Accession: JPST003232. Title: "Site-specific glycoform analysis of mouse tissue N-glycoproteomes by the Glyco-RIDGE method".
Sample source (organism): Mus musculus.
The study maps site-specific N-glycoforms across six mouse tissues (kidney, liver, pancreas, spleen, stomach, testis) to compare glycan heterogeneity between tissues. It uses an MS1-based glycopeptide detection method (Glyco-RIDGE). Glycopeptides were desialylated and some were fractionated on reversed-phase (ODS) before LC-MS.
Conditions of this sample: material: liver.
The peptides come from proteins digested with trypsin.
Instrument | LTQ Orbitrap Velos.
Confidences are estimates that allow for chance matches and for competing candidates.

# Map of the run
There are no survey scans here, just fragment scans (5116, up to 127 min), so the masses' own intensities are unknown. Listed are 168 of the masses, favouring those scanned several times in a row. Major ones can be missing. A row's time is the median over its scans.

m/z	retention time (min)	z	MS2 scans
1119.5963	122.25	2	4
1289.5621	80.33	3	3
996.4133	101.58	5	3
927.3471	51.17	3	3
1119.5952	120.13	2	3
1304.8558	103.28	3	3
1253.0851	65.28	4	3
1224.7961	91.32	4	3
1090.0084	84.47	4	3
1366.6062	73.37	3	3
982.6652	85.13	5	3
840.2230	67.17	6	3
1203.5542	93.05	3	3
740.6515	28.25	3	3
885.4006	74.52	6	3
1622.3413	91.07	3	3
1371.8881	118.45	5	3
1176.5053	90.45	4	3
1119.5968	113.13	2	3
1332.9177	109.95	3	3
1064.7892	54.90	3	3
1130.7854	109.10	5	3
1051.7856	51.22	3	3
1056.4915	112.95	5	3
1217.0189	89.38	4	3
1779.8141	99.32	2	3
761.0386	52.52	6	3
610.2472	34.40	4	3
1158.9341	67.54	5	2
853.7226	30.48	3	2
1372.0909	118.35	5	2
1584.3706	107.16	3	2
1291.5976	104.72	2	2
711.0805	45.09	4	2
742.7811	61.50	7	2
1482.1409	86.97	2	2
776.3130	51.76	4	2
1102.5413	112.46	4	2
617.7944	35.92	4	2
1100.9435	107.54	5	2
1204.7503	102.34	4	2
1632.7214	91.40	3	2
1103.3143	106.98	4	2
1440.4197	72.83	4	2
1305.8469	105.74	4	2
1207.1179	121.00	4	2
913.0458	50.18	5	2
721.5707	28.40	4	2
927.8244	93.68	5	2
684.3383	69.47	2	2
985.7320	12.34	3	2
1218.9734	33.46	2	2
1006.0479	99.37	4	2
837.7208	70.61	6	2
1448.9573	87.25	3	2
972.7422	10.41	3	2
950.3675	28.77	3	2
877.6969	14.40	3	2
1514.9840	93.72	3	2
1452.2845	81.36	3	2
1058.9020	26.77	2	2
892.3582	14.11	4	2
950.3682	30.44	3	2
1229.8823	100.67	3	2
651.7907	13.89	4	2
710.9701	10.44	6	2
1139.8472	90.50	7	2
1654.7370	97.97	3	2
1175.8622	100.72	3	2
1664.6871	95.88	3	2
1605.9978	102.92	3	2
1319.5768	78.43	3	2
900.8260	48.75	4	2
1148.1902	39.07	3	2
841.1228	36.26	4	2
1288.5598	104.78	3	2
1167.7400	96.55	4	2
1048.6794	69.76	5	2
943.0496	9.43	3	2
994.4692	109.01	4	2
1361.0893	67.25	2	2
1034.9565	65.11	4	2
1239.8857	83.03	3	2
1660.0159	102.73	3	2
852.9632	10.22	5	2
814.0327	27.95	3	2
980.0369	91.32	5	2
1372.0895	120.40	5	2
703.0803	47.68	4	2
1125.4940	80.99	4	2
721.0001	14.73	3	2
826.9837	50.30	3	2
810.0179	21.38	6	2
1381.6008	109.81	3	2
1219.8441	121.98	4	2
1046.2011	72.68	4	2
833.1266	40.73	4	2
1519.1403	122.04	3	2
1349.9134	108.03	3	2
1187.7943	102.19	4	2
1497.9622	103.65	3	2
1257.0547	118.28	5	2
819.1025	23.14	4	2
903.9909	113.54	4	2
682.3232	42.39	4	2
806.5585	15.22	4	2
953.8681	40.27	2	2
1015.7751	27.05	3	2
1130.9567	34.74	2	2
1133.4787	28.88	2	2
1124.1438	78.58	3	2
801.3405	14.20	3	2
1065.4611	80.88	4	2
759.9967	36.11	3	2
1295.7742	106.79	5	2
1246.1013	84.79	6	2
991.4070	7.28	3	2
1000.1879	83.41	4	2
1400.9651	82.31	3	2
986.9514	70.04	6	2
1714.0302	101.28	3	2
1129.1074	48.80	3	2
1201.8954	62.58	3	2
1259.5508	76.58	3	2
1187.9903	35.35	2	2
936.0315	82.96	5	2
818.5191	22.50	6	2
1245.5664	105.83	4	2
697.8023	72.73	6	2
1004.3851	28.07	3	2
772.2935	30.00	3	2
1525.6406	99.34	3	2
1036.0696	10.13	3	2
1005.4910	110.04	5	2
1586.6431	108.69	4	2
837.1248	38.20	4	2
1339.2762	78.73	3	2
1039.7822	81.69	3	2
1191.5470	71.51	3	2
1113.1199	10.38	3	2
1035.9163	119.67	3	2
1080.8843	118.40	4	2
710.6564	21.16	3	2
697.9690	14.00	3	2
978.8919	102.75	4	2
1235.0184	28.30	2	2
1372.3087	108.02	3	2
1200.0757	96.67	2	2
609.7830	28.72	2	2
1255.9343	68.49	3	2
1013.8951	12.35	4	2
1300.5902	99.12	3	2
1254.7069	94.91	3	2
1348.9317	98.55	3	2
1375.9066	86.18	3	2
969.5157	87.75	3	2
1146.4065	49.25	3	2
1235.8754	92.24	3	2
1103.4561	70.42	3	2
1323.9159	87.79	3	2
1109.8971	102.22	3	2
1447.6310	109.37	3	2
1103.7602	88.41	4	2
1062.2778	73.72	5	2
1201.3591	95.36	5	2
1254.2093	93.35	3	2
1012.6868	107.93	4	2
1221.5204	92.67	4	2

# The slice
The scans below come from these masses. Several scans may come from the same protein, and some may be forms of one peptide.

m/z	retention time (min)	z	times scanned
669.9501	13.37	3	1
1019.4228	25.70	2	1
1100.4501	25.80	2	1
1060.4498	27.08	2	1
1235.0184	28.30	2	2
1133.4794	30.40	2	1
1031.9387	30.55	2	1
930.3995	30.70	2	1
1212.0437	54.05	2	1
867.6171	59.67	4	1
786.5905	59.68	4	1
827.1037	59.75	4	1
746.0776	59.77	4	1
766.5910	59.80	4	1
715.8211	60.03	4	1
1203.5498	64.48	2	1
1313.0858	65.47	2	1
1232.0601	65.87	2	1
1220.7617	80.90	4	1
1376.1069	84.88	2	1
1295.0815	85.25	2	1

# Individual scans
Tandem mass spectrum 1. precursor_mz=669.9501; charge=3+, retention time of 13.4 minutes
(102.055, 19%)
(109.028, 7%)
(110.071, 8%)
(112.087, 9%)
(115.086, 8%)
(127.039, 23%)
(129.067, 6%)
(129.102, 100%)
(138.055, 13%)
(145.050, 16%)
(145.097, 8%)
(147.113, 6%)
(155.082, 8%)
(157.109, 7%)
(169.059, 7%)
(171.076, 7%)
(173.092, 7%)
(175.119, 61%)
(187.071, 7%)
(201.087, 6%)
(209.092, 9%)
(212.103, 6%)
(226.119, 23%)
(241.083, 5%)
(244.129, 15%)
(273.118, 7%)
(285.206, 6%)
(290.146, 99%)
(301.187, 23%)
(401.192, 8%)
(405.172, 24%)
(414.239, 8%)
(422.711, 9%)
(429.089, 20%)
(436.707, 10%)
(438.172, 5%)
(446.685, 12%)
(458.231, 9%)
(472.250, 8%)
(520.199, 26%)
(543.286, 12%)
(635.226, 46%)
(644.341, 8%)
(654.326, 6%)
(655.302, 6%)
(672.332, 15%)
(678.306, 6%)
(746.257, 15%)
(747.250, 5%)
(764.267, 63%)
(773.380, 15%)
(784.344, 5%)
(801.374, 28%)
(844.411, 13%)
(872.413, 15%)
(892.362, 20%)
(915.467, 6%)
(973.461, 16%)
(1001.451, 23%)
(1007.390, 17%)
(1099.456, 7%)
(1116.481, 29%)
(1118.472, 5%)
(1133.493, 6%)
Rank 1: RKEEEEAEDKEDDDDR
Estimated confidence: near certain, 99%
Other contenders: none
Protein: Calreticulin (Calr, P14211)
Peaks accounted for: 175.119 -> y1, 290.146 -> y2, 405.172 -> y3, 520.199 -> y4, 635.226 -> y5, 764.267 -> y6, 892.362 -> y7, 446.685 -> y7++, 1007.390 -> y8, 285.206 -> b2, 543.286 -> b4, 672.332 -> b5, 801.374 -> b6, 401.192 -> b6++, 872.413 -> b7, 436.707 -> b7++, 1001.451 -> b8, 1116.481 -> b9, 157.109 -> y1-H2O, 273.118 -> y2-NH3, 746.257 -> y6-H2O, 438.172 -> y7-NH3++, 654.326 -> b5-H2O, 655.302 -> b5-NH3, 784.344 -> b6-NH3, 1099.456 -> b9-NH3, 678.306 -> b11-H2O++, 773.380 -> a6, 844.411 -> a7, 973.461 -> a8, 173.092 -> int EA-CO, 201.087 -> int EA, 244.129 -> int DK, 102.055 -> imm. E, 112.087 -> imm. R-NH3

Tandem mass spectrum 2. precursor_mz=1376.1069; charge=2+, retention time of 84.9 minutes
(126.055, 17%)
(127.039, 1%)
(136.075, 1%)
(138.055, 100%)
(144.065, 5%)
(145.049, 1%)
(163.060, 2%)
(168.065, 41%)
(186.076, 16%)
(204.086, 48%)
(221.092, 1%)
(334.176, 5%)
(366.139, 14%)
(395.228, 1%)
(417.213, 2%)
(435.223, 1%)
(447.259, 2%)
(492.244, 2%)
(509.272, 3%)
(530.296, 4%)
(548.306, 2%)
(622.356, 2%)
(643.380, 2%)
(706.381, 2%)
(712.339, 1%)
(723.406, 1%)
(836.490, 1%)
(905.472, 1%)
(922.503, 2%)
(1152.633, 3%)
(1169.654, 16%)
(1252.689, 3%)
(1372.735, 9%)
Rank 1: GYLLTLN(+1581.56)FTK
Estimated confidence: very likely, 90%
Other contenders: none
Protein: Lysosome-associated membrane glycoprotein 1 (Lamp1, P11438)
Peaks accounted for: 395.228 -> y3, 509.272 -> y4, 622.356 -> y5, 723.406 -> y6, 836.490 -> y7, 221.092 -> b2, 334.176 -> b3, 447.259 -> b4, 548.306 -> b5, 922.503 -> b8, 492.244 -> y4-NH3, 706.381 -> y6-NH3, 530.296 -> b5-H2O, 643.380 -> b6-H2O, 905.472 -> b8-NH3, 138.055 -> ox HexNAc fragment, 144.065 -> ox HexNAc fragment, 168.065 -> ox HexNAc-2H2O, 186.076 -> ox HexNAc-H2O, 204.086 -> ox HexNAc, 366.139 -> ox HexHexNAc, 1169.654 -> Y0, 1372.735 -> Y1, 136.075 -> imm. Y

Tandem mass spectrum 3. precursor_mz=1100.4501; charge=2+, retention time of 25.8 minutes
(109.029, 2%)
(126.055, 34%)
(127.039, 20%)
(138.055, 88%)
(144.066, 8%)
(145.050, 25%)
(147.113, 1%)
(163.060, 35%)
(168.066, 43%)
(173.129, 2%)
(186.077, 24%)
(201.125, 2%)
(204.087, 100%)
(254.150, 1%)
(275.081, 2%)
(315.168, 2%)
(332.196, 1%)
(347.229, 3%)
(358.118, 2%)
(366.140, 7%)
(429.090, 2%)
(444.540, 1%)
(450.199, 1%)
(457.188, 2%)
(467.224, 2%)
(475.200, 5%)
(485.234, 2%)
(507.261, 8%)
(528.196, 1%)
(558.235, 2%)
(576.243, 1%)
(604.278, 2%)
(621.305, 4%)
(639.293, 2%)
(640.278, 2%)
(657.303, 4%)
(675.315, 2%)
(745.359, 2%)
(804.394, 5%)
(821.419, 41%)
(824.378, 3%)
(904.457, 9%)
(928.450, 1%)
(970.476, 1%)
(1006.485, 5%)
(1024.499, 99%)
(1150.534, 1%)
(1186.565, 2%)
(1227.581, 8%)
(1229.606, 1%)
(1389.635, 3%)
Rank 1: SLN(+1378.48)C(+57.02)TVK
Estimated confidence: very likely, 90%
Other contenders: none
Protein: UDP-glucuronosyltransferase 1A9 (Ugt1a9, Q62452)
Peaks accounted for: 147.113 -> y1, 347.229 -> y3, 507.261 -> y4, 621.305 -> y5, 201.125 -> b2, 315.168 -> b3, 475.200 -> b4, 576.243 -> b5, 675.315 -> b6, 604.278 -> y5-NH3, 457.188 -> b4-H2O, 558.235 -> b5-H2O, 657.303 -> b6-H2O, 173.129 -> a2, 138.055 -> ox HexNAc fragment, 144.066 -> ox HexNAc fragment, 168.066 -> ox HexNAc-2H2O, 186.077 -> ox HexNAc-H2O, 204.087 -> ox HexNAc, 366.140 -> ox HexHexNAc, 528.196 -> ox Hex2HexNAc, 821.419 -> Y0, 1024.499 -> Y1, 1227.581 -> Y2, 1389.635 -> Y3, 275.081 -> int NC(+57.02)

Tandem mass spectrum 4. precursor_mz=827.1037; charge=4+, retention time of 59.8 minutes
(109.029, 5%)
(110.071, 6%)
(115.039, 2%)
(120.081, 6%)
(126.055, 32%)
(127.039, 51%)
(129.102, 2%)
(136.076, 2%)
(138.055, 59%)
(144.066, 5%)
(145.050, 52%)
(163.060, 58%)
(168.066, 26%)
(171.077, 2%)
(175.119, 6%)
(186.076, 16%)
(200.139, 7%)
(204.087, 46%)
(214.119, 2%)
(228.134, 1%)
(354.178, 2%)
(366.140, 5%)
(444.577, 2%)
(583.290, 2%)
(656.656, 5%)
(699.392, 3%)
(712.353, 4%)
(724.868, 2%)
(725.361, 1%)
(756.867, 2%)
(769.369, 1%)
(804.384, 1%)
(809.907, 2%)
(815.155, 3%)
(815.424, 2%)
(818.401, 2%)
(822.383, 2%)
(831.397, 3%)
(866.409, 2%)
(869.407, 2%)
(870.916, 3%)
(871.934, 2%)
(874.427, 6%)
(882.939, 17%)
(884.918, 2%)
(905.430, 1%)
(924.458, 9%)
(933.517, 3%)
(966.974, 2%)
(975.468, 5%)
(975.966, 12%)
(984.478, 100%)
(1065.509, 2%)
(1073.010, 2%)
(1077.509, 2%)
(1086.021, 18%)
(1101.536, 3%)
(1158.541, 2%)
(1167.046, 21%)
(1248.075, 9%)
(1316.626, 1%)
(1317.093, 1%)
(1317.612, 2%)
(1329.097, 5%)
Rank 1: NIN(+1540.53)SSC(+57.02)RPHPGAWLR
Estimated confidence: very likely, 90%
Other contenders: none
Protein: GDH/6PGL endoplasmic bifunctional protein (H6pd, Q8CFX1)
Peaks accounted for: 175.119 -> y1, 699.392 -> y6, 712.353 -> y12++, 769.369 -> y13++, 228.134 -> b2, 200.139 -> a2, 138.055 -> ox HexNAc fragment, 144.066 -> ox HexNAc fragment, 168.066 -> ox HexNAc-2H2O, 186.076 -> ox HexNAc-H2O, 204.087 -> ox HexNAc, 366.140 -> ox HexHexNAc, 656.656 -> Y1+++, 882.939 -> Y0++, 984.478 -> Y1++, 1086.021 -> Y2++, 1167.046 -> Y3++, 1248.075 -> Y4++, 1329.097 -> Y5++, 110.071 -> imm. H

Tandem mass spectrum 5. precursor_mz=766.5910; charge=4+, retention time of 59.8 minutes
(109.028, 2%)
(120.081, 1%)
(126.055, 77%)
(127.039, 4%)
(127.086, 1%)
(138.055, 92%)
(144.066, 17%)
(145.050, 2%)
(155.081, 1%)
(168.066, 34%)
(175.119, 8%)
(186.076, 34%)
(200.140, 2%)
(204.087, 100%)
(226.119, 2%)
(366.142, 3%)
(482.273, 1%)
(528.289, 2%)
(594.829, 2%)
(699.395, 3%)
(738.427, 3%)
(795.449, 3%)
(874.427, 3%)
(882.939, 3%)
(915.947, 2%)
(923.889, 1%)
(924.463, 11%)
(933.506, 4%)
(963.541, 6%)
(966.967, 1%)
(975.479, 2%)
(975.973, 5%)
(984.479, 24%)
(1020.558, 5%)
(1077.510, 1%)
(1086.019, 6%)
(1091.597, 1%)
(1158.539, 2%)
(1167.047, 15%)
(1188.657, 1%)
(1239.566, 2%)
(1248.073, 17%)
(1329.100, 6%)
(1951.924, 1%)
Rank 1: NIN(+1298.48)SSC(+57.02)RPHPGAWLR
Estimated confidence: very likely, 90%
Other contenders: none
Protein: GDH/6PGL endoplasmic bifunctional protein (H6pd, Q8CFX1)
Peaks accounted for: 175.119 -> y1, 699.395 -> y6, 933.506 -> y8, 528.289 -> y4-NH3, 200.140 -> a2, 138.055 -> ox HexNAc fragment, 144.066 -> ox HexNAc fragment, 168.066 -> ox HexNAc-2H2O, 186.076 -> ox HexNAc-H2O, 204.087 -> ox HexNAc, 366.142 -> ox HexHexNAc, 882.939 -> Y0++, 984.479 -> Y1++, 1086.019 -> Y2++, 1167.047 -> Y3++, 1248.073 -> Y4++, 1329.100 -> Y5++, 127.086 -> int PG-CO, 155.081 -> int PG, 226.119 -> int PGA

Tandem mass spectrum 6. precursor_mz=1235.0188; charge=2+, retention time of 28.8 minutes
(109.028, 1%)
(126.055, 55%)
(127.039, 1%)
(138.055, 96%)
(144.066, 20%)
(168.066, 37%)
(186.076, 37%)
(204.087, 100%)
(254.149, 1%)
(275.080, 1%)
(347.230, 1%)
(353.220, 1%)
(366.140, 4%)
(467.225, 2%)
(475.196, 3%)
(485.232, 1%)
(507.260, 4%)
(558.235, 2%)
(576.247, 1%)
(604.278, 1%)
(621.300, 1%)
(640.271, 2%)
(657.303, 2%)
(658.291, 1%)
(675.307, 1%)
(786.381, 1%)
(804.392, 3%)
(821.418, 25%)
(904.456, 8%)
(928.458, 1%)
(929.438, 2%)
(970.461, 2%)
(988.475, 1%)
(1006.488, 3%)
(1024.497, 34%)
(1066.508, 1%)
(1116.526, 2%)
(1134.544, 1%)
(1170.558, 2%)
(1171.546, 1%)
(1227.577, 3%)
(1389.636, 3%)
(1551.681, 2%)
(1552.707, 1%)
Rank 1: SLN(+1647.61)C(+57.02)TVK
Estimated confidence: very likely, 90%
Other contenders: none
Protein: UDP-glucuronosyltransferase 1A9 (Ugt1a9, Q62452)
Peaks accounted for: 347.230 -> y3, 507.260 -> y4, 621.300 -> y5, 475.196 -> b4, 576.247 -> b5, 675.307 -> b6, 604.278 -> y5-NH3, 558.235 -> b5-H2O, 657.303 -> b6-H2O, 658.291 -> b6-NH3, 138.055 -> ox HexNAc fragment, 144.066 -> ox HexNAc fragment, 168.066 -> ox HexNAc-2H2O, 186.076 -> ox HexNAc-H2O, 204.087 -> ox HexNAc, 366.140 -> ox HexHexNAc, 821.418 -> Y0, 1024.497 -> Y1, 1170.558 -> Y1+Fuc, 1227.577 -> Y2, 1389.636 -> Y3, 1551.681 -> Y4, 275.080 -> int NC(+57.02)

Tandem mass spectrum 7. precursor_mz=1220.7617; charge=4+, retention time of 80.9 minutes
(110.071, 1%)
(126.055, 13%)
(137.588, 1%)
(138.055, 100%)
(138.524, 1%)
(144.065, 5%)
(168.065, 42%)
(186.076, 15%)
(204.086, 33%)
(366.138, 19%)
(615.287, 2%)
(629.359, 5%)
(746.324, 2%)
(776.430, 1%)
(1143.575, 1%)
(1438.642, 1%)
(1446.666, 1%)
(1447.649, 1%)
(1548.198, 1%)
Rank 1: YSVQHMYFTYN(+1987.71)LSDTEHFPNAISK
Estimated confidence: very likely, 90%
Other contenders: none
Protein: Lysosome-associated membrane glycoprotein 1 (Lamp1, P11438)
Peaks accounted for: 629.359 -> y6, 776.430 -> y7, 1143.575 -> y10, 615.287 -> b5, 746.324 -> b6, 138.055 -> ox HexNAc fragment, 144.065 -> ox HexNAc fragment, 168.065 -> ox HexNAc-2H2O, 186.076 -> ox HexNAc-H2O, 204.086 -> ox HexNAc, 366.138 -> ox HexHexNAc, 1446.666 -> Y0++, 1548.198 -> Y1++, 110.071 -> imm. H

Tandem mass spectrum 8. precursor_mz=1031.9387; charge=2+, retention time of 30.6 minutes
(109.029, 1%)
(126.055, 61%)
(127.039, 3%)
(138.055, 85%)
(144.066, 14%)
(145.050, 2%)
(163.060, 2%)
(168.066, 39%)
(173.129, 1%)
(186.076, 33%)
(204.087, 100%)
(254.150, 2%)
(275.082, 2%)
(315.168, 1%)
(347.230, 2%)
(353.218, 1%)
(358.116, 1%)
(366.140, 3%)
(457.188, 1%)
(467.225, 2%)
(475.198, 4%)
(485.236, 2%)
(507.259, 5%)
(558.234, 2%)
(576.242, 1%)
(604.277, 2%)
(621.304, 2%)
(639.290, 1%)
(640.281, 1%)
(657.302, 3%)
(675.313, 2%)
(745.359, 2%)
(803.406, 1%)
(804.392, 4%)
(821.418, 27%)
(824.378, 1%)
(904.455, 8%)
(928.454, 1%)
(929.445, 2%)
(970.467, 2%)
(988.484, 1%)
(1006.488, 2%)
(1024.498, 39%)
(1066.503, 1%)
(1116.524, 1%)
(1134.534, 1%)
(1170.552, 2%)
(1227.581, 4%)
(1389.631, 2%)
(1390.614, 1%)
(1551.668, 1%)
Rank 1: SLN(+1241.45)C(+57.02)TVK
Estimated confidence: very likely, 90%
Other contenders: none
Protein: UDP-glucuronosyltransferase 1A9 (Ugt1a9, Q62452)
Peaks accounted for: 347.230 -> y3, 507.259 -> y4, 621.304 -> y5, 315.168 -> b3, 475.198 -> b4, 576.242 -> b5, 675.313 -> b6, 604.277 -> y5-NH3, 457.188 -> b4-H2O, 558.234 -> b5-H2O, 657.302 -> b6-H2O, 173.129 -> a2, 138.055 -> ox HexNAc fragment, 144.066 -> ox HexNAc fragment, 168.066 -> ox HexNAc-2H2O, 186.076 -> ox HexNAc-H2O, 204.087 -> ox HexNAc, 366.140 -> ox HexHexNAc, 821.418 -> Y0, 1024.498 -> Y1, 1170.552 -> Y1+Fuc, 1227.581 -> Y2, 1389.631 -> Y3, 275.082 -> int NC(+57.02)

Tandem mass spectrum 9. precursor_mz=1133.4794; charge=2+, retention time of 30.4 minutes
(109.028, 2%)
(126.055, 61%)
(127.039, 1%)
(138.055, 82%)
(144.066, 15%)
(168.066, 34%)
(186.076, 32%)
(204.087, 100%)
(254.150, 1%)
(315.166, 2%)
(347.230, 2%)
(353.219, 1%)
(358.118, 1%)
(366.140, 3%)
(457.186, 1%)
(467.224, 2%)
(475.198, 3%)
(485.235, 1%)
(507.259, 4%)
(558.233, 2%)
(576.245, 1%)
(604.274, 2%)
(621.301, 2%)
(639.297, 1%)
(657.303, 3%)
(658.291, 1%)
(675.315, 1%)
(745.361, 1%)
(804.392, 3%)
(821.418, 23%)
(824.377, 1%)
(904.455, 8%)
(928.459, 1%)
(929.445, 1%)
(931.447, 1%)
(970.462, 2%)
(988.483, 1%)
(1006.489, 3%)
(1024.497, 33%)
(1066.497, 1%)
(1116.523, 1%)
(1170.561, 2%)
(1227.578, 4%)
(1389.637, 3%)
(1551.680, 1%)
Rank 1: SLN(+1444.53)C(+57.02)TVK
Estimated confidence: very likely, 90%
Other contenders: none
Protein: UDP-glucuronosyltransferase 1A9 (Ugt1a9, Q62452)
Peaks accounted for: 347.230 -> y3, 507.259 -> y4, 621.301 -> y5, 315.166 -> b3, 475.198 -> b4, 576.245 -> b5, 675.315 -> b6, 604.274 -> y5-NH3, 457.186 -> b4-H2O, 558.233 -> b5-H2O, 657.303 -> b6-H2O, 658.291 -> b6-NH3, 138.055 -> ox HexNAc fragment, 144.066 -> ox HexNAc fragment, 168.066 -> ox HexNAc-2H2O, 186.076 -> ox HexNAc-H2O, 204.087 -> ox HexNAc, 366.140 -> ox HexHexNAc, 821.418 -> Y0, 1024.497 -> Y1, 1170.561 -> Y1+Fuc, 1227.578 -> Y2, 1389.637 -> Y3, 1551.680 -> Y4

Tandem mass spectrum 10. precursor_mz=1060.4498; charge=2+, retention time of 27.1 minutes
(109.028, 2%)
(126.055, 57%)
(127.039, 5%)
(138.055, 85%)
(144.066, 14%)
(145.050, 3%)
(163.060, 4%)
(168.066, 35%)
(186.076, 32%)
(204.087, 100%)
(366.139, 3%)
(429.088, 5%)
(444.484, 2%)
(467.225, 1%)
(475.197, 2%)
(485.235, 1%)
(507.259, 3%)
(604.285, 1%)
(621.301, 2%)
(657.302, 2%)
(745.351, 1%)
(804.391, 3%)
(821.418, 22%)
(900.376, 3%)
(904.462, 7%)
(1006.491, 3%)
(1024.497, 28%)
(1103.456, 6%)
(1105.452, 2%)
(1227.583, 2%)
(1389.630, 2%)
Rank 1: SLN(+1298.48)C(+57.02)TVK
Estimated confidence: very likely, 90%
Other contenders: none
Protein: UDP-glucuronosyltransferase 1A9 (Ugt1a9, Q62452)
Peaks accounted for: 507.259 -> y4, 621.301 -> y5, 475.197 -> b4, 604.285 -> y5-NH3, 657.302 -> b6-H2O, 138.055 -> ox HexNAc fragment, 144.066 -> ox HexNAc fragment, 168.066 -> ox HexNAc-2H2O, 186.076 -> ox HexNAc-H2O, 204.087 -> ox HexNAc, 366.139 -> ox HexHexNAc, 821.418 -> Y0, 1024.497 -> Y1, 1227.583 -> Y2, 1389.630 -> Y3

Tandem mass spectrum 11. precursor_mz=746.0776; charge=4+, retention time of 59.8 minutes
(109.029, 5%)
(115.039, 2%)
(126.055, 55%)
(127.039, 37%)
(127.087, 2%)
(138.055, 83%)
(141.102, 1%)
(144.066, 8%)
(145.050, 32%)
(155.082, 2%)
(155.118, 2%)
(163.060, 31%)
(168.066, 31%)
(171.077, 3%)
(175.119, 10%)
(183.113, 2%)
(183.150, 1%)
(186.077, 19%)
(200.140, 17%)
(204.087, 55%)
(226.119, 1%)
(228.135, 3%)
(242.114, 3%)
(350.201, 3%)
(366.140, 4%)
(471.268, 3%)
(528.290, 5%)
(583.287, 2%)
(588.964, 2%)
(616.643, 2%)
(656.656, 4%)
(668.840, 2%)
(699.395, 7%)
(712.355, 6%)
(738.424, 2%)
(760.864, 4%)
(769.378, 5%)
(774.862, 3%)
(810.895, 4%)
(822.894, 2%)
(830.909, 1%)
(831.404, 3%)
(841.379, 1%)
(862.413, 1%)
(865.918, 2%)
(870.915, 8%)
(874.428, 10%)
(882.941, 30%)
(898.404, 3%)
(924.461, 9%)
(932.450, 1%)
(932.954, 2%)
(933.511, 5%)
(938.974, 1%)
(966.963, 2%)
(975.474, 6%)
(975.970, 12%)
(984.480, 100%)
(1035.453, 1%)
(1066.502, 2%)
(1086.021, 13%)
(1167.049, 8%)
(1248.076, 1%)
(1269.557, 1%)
Rank 1: NIN(+1216.42)SSC(+57.02)RPHPGAWLR
Estimated confidence: very likely, 90%
Other contenders: none
Protein: GDH/6PGL endoplasmic bifunctional protein (H6pd, Q8CFX1)
Peaks accounted for: 175.119 -> y1, 699.395 -> y6, 350.201 -> y6++, 933.511 -> y8, 668.840 -> y11++, 712.355 -> y12++, 769.378 -> y13++, 228.135 -> b2, 528.290 -> y4-NH3, 760.864 -> y13-NH3++, 200.140 -> a2, 138.055 -> ox HexNAc fragment, 144.066 -> ox HexNAc fragment, 168.066 -> ox HexNAc-2H2O, 186.077 -> ox HexNAc-H2O, 204.087 -> ox HexNAc, 366.140 -> ox HexHexNAc, 588.964 -> Y0+++, 656.656 -> Y1+++, 882.941 -> Y0++, 984.480 -> Y1++, 1086.021 -> Y2++, 1167.049 -> Y3++, 1248.076 -> Y4++, 127.087 -> int PG-CO, 155.082 -> int PG, 226.119 -> int PGA

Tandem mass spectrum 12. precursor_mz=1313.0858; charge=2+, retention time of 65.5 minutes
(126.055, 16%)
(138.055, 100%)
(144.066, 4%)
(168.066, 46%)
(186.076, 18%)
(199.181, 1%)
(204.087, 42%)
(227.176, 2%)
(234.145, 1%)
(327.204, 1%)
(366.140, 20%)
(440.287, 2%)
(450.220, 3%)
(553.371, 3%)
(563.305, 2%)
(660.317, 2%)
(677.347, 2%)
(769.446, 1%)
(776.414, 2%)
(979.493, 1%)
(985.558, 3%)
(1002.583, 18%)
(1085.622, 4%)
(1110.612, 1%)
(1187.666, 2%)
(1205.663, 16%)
Rank 1: VN(+1622.58)LSKINSK
Estimated confidence: very likely, 90%
Other contenders: none
Protein: Bridge-like lipid transfer protein family member 2 (Bltp2, Q5SYL3)
Peaks accounted for: 234.145 -> y2, 327.204 -> b3, 769.446 -> b7, 138.055 -> ox HexNAc fragment, 144.066 -> ox HexNAc fragment, 168.066 -> ox HexNAc-2H2O, 186.076 -> ox HexNAc-H2O, 204.087 -> ox HexNAc, 366.140 -> ox HexHexNAc, 1002.583 -> Y0, 1205.663 -> Y1

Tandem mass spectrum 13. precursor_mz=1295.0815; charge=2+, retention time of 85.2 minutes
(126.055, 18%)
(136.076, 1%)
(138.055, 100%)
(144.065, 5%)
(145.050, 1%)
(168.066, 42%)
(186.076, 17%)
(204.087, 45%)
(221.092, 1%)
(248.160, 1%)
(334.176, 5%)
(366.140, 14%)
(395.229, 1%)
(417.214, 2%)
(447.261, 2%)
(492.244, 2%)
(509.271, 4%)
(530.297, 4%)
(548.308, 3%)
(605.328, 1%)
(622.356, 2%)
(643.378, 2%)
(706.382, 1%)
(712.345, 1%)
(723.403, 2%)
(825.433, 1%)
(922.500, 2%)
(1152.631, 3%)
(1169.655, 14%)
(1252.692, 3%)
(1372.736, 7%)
Rank 1: GYLLTLN(+1419.50)FTK
Estimated confidence: very likely, 90%
Other contenders: none
Protein: Lysosome-associated membrane glycoprotein 1 (Lamp1, P11438)
Peaks accounted for: 248.160 -> y2, 395.229 -> y3, 509.271 -> y4, 622.356 -> y5, 723.403 -> y6, 221.092 -> b2, 334.176 -> b3, 447.261 -> b4, 548.308 -> b5, 922.500 -> b8, 492.244 -> y4-NH3, 605.328 -> y5-NH3, 706.382 -> y6-NH3, 530.297 -> b5-H2O, 643.378 -> b6-H2O, 138.055 -> ox HexNAc fragment, 144.065 -> ox HexNAc fragment, 168.066 -> ox HexNAc-2H2O, 186.076 -> ox HexNAc-H2O, 204.087 -> ox HexNAc, 366.140 -> ox HexHexNAc, 1169.655 -> Y0, 1372.736 -> Y1, 136.076 -> imm. Y

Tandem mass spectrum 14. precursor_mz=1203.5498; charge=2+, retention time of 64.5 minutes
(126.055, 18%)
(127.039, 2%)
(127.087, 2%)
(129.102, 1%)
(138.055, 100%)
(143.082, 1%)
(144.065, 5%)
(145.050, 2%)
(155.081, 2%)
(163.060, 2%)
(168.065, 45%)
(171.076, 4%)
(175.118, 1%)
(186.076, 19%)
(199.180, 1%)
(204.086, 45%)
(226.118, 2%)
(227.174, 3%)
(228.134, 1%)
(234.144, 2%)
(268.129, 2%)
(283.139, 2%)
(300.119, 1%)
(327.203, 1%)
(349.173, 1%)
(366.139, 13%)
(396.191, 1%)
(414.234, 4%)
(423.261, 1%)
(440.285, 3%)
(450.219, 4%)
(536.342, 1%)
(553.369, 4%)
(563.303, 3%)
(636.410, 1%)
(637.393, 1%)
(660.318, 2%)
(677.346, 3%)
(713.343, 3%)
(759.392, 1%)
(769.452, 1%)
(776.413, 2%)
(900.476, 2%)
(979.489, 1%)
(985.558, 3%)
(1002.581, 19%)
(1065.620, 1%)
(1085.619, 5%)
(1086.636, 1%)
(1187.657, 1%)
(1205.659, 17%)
Rank 1: VNLSKINSK with an N-glycan of about 1403 Da, composition not settled
Estimated confidence: very likely, 90%
Other contenders: none
Protein: Bridge-like lipid transfer protein family member 2 (Bltp2, Q5SYL3)
Peaks accounted for: 234.144 -> y2, 327.203 -> b3, 414.234 -> b4, 769.452 -> b7, 129.102 -> y1-H2O, 637.393 -> b6-H2O, 138.055 -> ox HexNAc fragment, 144.065 -> ox HexNAc fragment, 168.065 -> ox HexNAc-2H2O, 186.076 -> ox HexNAc-H2O, 204.086 -> ox HexNAc, 366.139 -> ox HexHexNAc, 1002.581 -> Y0, 1205.659 -> Y1, 228.134 -> int NL

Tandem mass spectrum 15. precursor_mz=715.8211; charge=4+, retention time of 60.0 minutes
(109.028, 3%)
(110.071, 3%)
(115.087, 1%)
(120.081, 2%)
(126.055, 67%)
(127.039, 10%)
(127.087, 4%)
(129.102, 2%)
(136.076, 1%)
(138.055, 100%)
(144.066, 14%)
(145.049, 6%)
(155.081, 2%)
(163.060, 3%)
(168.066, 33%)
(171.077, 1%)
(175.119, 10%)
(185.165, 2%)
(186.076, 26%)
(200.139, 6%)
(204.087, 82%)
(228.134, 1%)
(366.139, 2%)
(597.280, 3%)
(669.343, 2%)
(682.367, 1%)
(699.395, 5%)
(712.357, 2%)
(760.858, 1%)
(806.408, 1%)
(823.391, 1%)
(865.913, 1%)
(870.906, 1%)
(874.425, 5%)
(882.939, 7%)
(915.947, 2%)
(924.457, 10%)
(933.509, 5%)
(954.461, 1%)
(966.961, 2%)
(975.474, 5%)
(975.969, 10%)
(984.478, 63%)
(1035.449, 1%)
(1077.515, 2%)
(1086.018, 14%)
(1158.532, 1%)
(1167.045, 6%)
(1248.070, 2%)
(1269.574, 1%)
Rank 1: NIN(+1095.40)SSC(+57.02)RPHPGAWLR
Estimated confidence: very likely, 90%
Other contenders: none
Protein: GDH/6PGL endoplasmic bifunctional protein (H6pd, Q8CFX1)
Peaks accounted for: 175.119 -> y1, 699.395 -> y6, 933.509 -> y8, 712.357 -> y12++, 228.134 -> b2, 682.367 -> y6-NH3, 760.858 -> y13-NH3++, 200.139 -> a2, 138.055 -> ox HexNAc fragment, 144.066 -> ox HexNAc fragment, 168.066 -> ox HexNAc-2H2O, 186.076 -> ox HexNAc-H2O, 204.087 -> ox HexNAc, 366.139 -> ox HexHexNAc, 882.939 -> Y0++, 984.478 -> Y1++, 1086.018 -> Y2++, 1167.045 -> Y3++, 1248.070 -> Y4++, 127.087 -> int PG-CO, 155.081 -> int PG, 110.071 -> imm. H

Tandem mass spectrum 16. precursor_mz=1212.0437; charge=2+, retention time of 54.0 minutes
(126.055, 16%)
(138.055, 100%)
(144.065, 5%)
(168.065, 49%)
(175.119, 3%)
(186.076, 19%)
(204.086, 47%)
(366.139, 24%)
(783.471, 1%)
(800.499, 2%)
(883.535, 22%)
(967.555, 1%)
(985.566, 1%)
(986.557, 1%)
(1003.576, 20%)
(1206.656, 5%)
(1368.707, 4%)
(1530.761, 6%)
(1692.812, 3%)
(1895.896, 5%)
Rank 1: unidentified

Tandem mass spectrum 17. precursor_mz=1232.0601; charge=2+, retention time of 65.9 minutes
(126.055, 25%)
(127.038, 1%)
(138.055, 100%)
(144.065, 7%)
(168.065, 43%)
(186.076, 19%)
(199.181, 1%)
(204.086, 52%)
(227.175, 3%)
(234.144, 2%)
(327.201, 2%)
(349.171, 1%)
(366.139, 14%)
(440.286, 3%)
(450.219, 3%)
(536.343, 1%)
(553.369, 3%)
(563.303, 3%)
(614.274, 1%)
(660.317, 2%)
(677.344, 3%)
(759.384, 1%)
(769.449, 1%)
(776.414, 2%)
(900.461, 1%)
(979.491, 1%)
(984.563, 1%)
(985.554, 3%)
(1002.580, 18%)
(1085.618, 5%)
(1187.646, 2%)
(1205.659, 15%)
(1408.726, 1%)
Rank 1: VN(+1460.53)LSKINSK
Estimated confidence: very likely, 90%
Other contenders: none
Protein: Bridge-like lipid transfer protein family member 2 (Bltp2, Q5SYL3)
Peaks accounted for: 234.144 -> y2, 327.201 -> b3, 769.449 -> b7, 138.055 -> ox HexNAc fragment, 144.065 -> ox HexNAc fragment, 168.065 -> ox HexNAc-2H2O, 186.076 -> ox HexNAc-H2O, 204.086 -> ox HexNAc, 366.139 -> ox HexHexNAc, 1002.580 -> Y0, 1205.659 -> Y1, 1408.726 -> Y2

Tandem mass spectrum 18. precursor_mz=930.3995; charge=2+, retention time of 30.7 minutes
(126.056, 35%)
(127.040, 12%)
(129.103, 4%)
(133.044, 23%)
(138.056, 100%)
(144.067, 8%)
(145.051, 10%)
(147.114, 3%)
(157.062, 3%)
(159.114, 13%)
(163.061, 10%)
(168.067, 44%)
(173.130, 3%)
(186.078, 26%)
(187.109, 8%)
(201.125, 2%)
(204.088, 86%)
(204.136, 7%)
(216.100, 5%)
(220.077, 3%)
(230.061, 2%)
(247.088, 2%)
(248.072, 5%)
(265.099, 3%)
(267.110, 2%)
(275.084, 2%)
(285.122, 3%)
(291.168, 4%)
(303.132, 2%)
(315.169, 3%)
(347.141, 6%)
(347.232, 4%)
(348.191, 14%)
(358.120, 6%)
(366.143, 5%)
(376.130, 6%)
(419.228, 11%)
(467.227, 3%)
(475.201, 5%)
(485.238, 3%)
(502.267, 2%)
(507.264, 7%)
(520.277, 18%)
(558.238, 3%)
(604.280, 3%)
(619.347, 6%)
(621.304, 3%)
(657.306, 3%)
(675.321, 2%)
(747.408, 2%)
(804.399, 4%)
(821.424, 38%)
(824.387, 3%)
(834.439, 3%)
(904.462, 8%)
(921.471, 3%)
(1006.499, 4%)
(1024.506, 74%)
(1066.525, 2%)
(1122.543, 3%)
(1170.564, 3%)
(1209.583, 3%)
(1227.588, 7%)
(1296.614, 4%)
Rank 1: SLN(+1038.38)C(+57.02)TVK
Estimated confidence: very likely, 90%
Other contenders: none
Protein: UDP-glucuronosyltransferase 1A9 (Ugt1a9, Q62452)
Peaks accounted for: 147.114 -> y1, 347.232 -> y3, 507.264 -> y4, 621.304 -> y5, 201.125 -> b2, 315.169 -> b3, 475.201 -> b4, 675.321 -> b6, 129.103 -> y1-H2O, 604.280 -> y5-NH3, 558.238 -> b5-H2O, 657.306 -> b6-H2O, 173.130 -> a2, 138.056 -> ox HexNAc fragment, 144.067 -> ox HexNAc fragment, 168.067 -> ox HexNAc-2H2O, 186.078 -> ox HexNAc-H2O, 204.088 -> ox HexNAc, 366.143 -> ox HexHexNAc, 821.424 -> Y0, 1024.506 -> Y1, 1170.564 -> Y1+Fuc, 1227.588 -> Y2, 247.088 -> int NC(+57.02)-CO, 275.084 -> int NC(+57.02), 358.120 -> int NC(+57.02)T-H2O, 376.130 -> int NC(+57.02)T, 133.044 -> imm. C(cam)

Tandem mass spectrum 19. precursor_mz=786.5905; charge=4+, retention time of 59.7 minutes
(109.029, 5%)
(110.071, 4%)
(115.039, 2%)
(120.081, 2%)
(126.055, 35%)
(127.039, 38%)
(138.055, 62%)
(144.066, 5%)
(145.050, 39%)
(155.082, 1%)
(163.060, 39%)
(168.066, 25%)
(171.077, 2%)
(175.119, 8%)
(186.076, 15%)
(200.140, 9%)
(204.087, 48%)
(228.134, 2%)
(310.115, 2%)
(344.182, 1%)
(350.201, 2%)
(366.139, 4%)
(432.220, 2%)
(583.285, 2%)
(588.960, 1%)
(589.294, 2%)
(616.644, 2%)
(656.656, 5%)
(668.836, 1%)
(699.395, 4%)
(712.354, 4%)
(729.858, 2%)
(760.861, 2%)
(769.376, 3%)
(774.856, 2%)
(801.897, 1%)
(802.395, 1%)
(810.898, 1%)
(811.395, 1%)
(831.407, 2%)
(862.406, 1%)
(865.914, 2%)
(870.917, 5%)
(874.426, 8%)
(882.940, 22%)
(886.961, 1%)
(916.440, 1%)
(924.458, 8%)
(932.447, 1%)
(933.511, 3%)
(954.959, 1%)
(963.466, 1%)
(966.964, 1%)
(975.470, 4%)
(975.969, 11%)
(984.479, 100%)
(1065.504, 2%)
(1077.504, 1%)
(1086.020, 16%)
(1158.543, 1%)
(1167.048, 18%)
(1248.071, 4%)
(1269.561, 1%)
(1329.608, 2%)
Rank 1: NIN(+1378.48)SSC(+57.02)RPHPGAWLR
Estimated confidence: very likely, 90%
Other contenders: none
Protein: GDH/6PGL endoplasmic bifunctional protein (H6pd, Q8CFX1)
Peaks accounted for: 175.119 -> y1, 699.395 -> y6, 350.201 -> y6++, 933.511 -> y8, 668.836 -> y11++, 712.354 -> y12++, 769.376 -> y13++, 228.134 -> b2, 760.861 -> y13-NH3++, 200.140 -> a2, 138.055 -> ox HexNAc fragment, 144.066 -> ox HexNAc fragment, 168.066 -> ox HexNAc-2H2O, 186.076 -> ox HexNAc-H2O, 204.087 -> ox HexNAc, 366.139 -> ox HexHexNAc, 588.960 -> Y0+++, 656.656 -> Y1+++, 882.940 -> Y0++, 984.479 -> Y1++, 1086.020 -> Y2++, 1167.048 -> Y3++, 1248.071 -> Y4++, 155.082 -> int PG, 110.071 -> imm. H, 589.294 -> Y0+++ isotope

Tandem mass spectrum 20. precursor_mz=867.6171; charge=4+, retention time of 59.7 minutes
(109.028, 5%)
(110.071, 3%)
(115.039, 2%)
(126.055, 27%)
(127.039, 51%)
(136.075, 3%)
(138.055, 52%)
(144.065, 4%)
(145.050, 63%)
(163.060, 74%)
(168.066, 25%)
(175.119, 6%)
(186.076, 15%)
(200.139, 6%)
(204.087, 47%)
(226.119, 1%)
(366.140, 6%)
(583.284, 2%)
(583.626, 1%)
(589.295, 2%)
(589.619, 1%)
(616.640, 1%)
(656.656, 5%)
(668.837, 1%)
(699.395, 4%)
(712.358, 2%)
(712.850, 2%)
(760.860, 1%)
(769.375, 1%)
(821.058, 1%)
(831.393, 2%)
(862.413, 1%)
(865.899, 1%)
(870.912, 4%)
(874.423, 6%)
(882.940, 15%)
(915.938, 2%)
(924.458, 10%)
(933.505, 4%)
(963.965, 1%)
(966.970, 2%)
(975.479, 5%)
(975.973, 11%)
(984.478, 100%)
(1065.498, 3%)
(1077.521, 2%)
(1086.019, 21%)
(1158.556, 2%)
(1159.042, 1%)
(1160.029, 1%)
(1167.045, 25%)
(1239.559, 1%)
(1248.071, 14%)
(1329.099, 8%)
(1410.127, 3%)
Rank 1: NIN(+1702.58)SSC(+57.02)RPHPGAWLR
Estimated confidence: very likely, 90%
Other contenders: none
Protein: GDH/6PGL endoplasmic bifunctional protein (H6pd, Q8CFX1)
Peaks accounted for: 175.119 -> y1, 699.395 -> y6, 933.505 -> y8, 668.837 -> y11++, 712.358 -> y12++, 769.375 -> y13++, 760.860 -> y13-NH3++, 200.139 -> a2, 138.055 -> ox HexNAc fragment, 144.065 -> ox HexNAc fragment, 168.066 -> ox HexNAc-2H2O, 186.076 -> ox HexNAc-H2O, 204.087 -> ox HexNAc, 366.140 -> ox HexHexNAc, 656.656 -> Y1+++, 882.940 -> Y0++, 984.478 -> Y1++, 1086.019 -> Y2++, 1167.045 -> Y3++, 1248.071 -> Y4++, 1329.099 -> Y5++, 226.119 -> int PGA, 110.071 -> imm. H

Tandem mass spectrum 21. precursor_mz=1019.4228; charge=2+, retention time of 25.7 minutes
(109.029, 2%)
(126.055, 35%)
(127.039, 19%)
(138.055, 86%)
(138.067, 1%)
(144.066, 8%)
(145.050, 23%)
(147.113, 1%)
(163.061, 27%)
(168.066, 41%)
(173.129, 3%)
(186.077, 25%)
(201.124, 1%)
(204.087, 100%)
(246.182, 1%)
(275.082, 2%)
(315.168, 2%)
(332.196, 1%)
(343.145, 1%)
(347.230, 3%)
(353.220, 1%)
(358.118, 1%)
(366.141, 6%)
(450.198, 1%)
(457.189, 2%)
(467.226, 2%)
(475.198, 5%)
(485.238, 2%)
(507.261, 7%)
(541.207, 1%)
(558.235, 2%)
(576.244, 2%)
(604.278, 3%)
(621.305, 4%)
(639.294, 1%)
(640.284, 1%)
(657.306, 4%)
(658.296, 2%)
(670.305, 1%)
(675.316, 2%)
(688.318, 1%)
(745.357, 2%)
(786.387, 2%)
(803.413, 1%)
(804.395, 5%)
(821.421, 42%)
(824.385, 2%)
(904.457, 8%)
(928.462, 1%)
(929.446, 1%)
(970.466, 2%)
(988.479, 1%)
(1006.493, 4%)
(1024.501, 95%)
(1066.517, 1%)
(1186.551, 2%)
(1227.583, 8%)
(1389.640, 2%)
Rank 1: SLN(+1216.42)C(+57.02)TVK
Estimated confidence: very likely, 90%
Other contenders: none
Protein: UDP-glucuronosyltransferase 1A9 (Ugt1a9, Q62452)
Peaks accounted for: 147.113 -> y1, 246.182 -> y2, 347.230 -> y3, 507.261 -> y4, 621.305 -> y5, 201.124 -> b2, 315.168 -> b3, 475.198 -> b4, 576.244 -> b5, 675.316 -> b6, 604.278 -> y5-NH3, 457.189 -> b4-H2O, 558.235 -> b5-H2O, 657.306 -> b6-H2O, 173.129 -> a2, 138.055 -> ox HexNAc fragment, 144.066 -> ox HexNAc fragment, 168.066 -> ox HexNAc-2H2O, 186.077 -> ox HexNAc-H2O, 204.087 -> ox HexNAc, 366.141 -> ox HexHexNAc, 821.421 -> Y0, 1024.501 -> Y1, 1227.583 -> Y2, 1389.640 -> Y3, 275.082 -> int NC(+57.02)

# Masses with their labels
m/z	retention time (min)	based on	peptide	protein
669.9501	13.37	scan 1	RKEEEEAEDKEDDDDR	Calr
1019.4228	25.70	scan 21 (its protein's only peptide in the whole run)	SLN(+1216.42)C(+57.02)TVK	Ugt1a9 (rests on one peptide)
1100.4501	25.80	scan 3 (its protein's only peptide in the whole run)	SLN(+1378.48)C(+57.02)TVK	Ugt1a9 (rests on one peptide)
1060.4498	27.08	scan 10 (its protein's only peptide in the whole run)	SLN(+1298.48)C(+57.02)TVK	Ugt1a9 (rests on one peptide)
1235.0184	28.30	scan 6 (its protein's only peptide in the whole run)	SLN(+1647.61)C(+57.02)TVK	Ugt1a9 (rests on one peptide)
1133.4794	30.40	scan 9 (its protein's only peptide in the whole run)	SLN(+1444.53)C(+57.02)TVK	Ugt1a9 (rests on one peptide)
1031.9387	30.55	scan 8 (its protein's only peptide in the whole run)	SLN(+1241.45)C(+57.02)TVK	Ugt1a9 (rests on one peptide)
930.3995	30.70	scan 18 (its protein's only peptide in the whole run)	SLN(+1038.38)C(+57.02)TVK	Ugt1a9 (rests on one peptide)
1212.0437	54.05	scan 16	unknown	-
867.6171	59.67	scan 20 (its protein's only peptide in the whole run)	NIN(+1702.58)SSC(+57.02)RPHPGAWLR	H6pd (rests on one peptide)
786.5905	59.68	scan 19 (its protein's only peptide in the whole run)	NIN(+1378.48)SSC(+57.02)RPHPGAWLR	H6pd (rests on one peptide)
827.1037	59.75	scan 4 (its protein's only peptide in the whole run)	NIN(+1540.53)SSC(+57.02)RPHPGAWLR	H6pd (rests on one peptide)
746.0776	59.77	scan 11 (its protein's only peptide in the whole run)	NIN(+1216.42)SSC(+57.02)RPHPGAWLR	H6pd (rests on one peptide)
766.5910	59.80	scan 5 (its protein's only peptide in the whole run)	NIN(+1298.48)SSC(+57.02)RPHPGAWLR	H6pd (rests on one peptide)
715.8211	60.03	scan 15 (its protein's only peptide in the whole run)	NIN(+1095.40)SSC(+57.02)RPHPGAWLR	H6pd (rests on one peptide)
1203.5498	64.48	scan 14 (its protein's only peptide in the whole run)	VNLSKINSK plus an N-glycan near 1403 Da; its composition is open	Bltp2 (rests on one peptide)
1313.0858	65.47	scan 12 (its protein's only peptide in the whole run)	VN(+1622.58)LSKINSK	Bltp2 (rests on one peptide)
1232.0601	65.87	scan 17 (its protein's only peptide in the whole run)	VN(+1460.53)LSKINSK	Bltp2 (rests on one peptide)
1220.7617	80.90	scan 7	YSVQHMYFTYN(+1987.71)LSDTEHFPNAISK	Lamp1
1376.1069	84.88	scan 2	GYLLTLN(+1581.56)FTK	Lamp1
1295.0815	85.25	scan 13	GYLLTLN(+1419.50)FTK	Lamp1

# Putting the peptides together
- Scans 2, 7 and 13: 2 peptides of Lysosome-associated membrane glycoprotein 1 (Lamp1, P11438). These scans cover residues 91-100 and 105-128 of its 406 residues.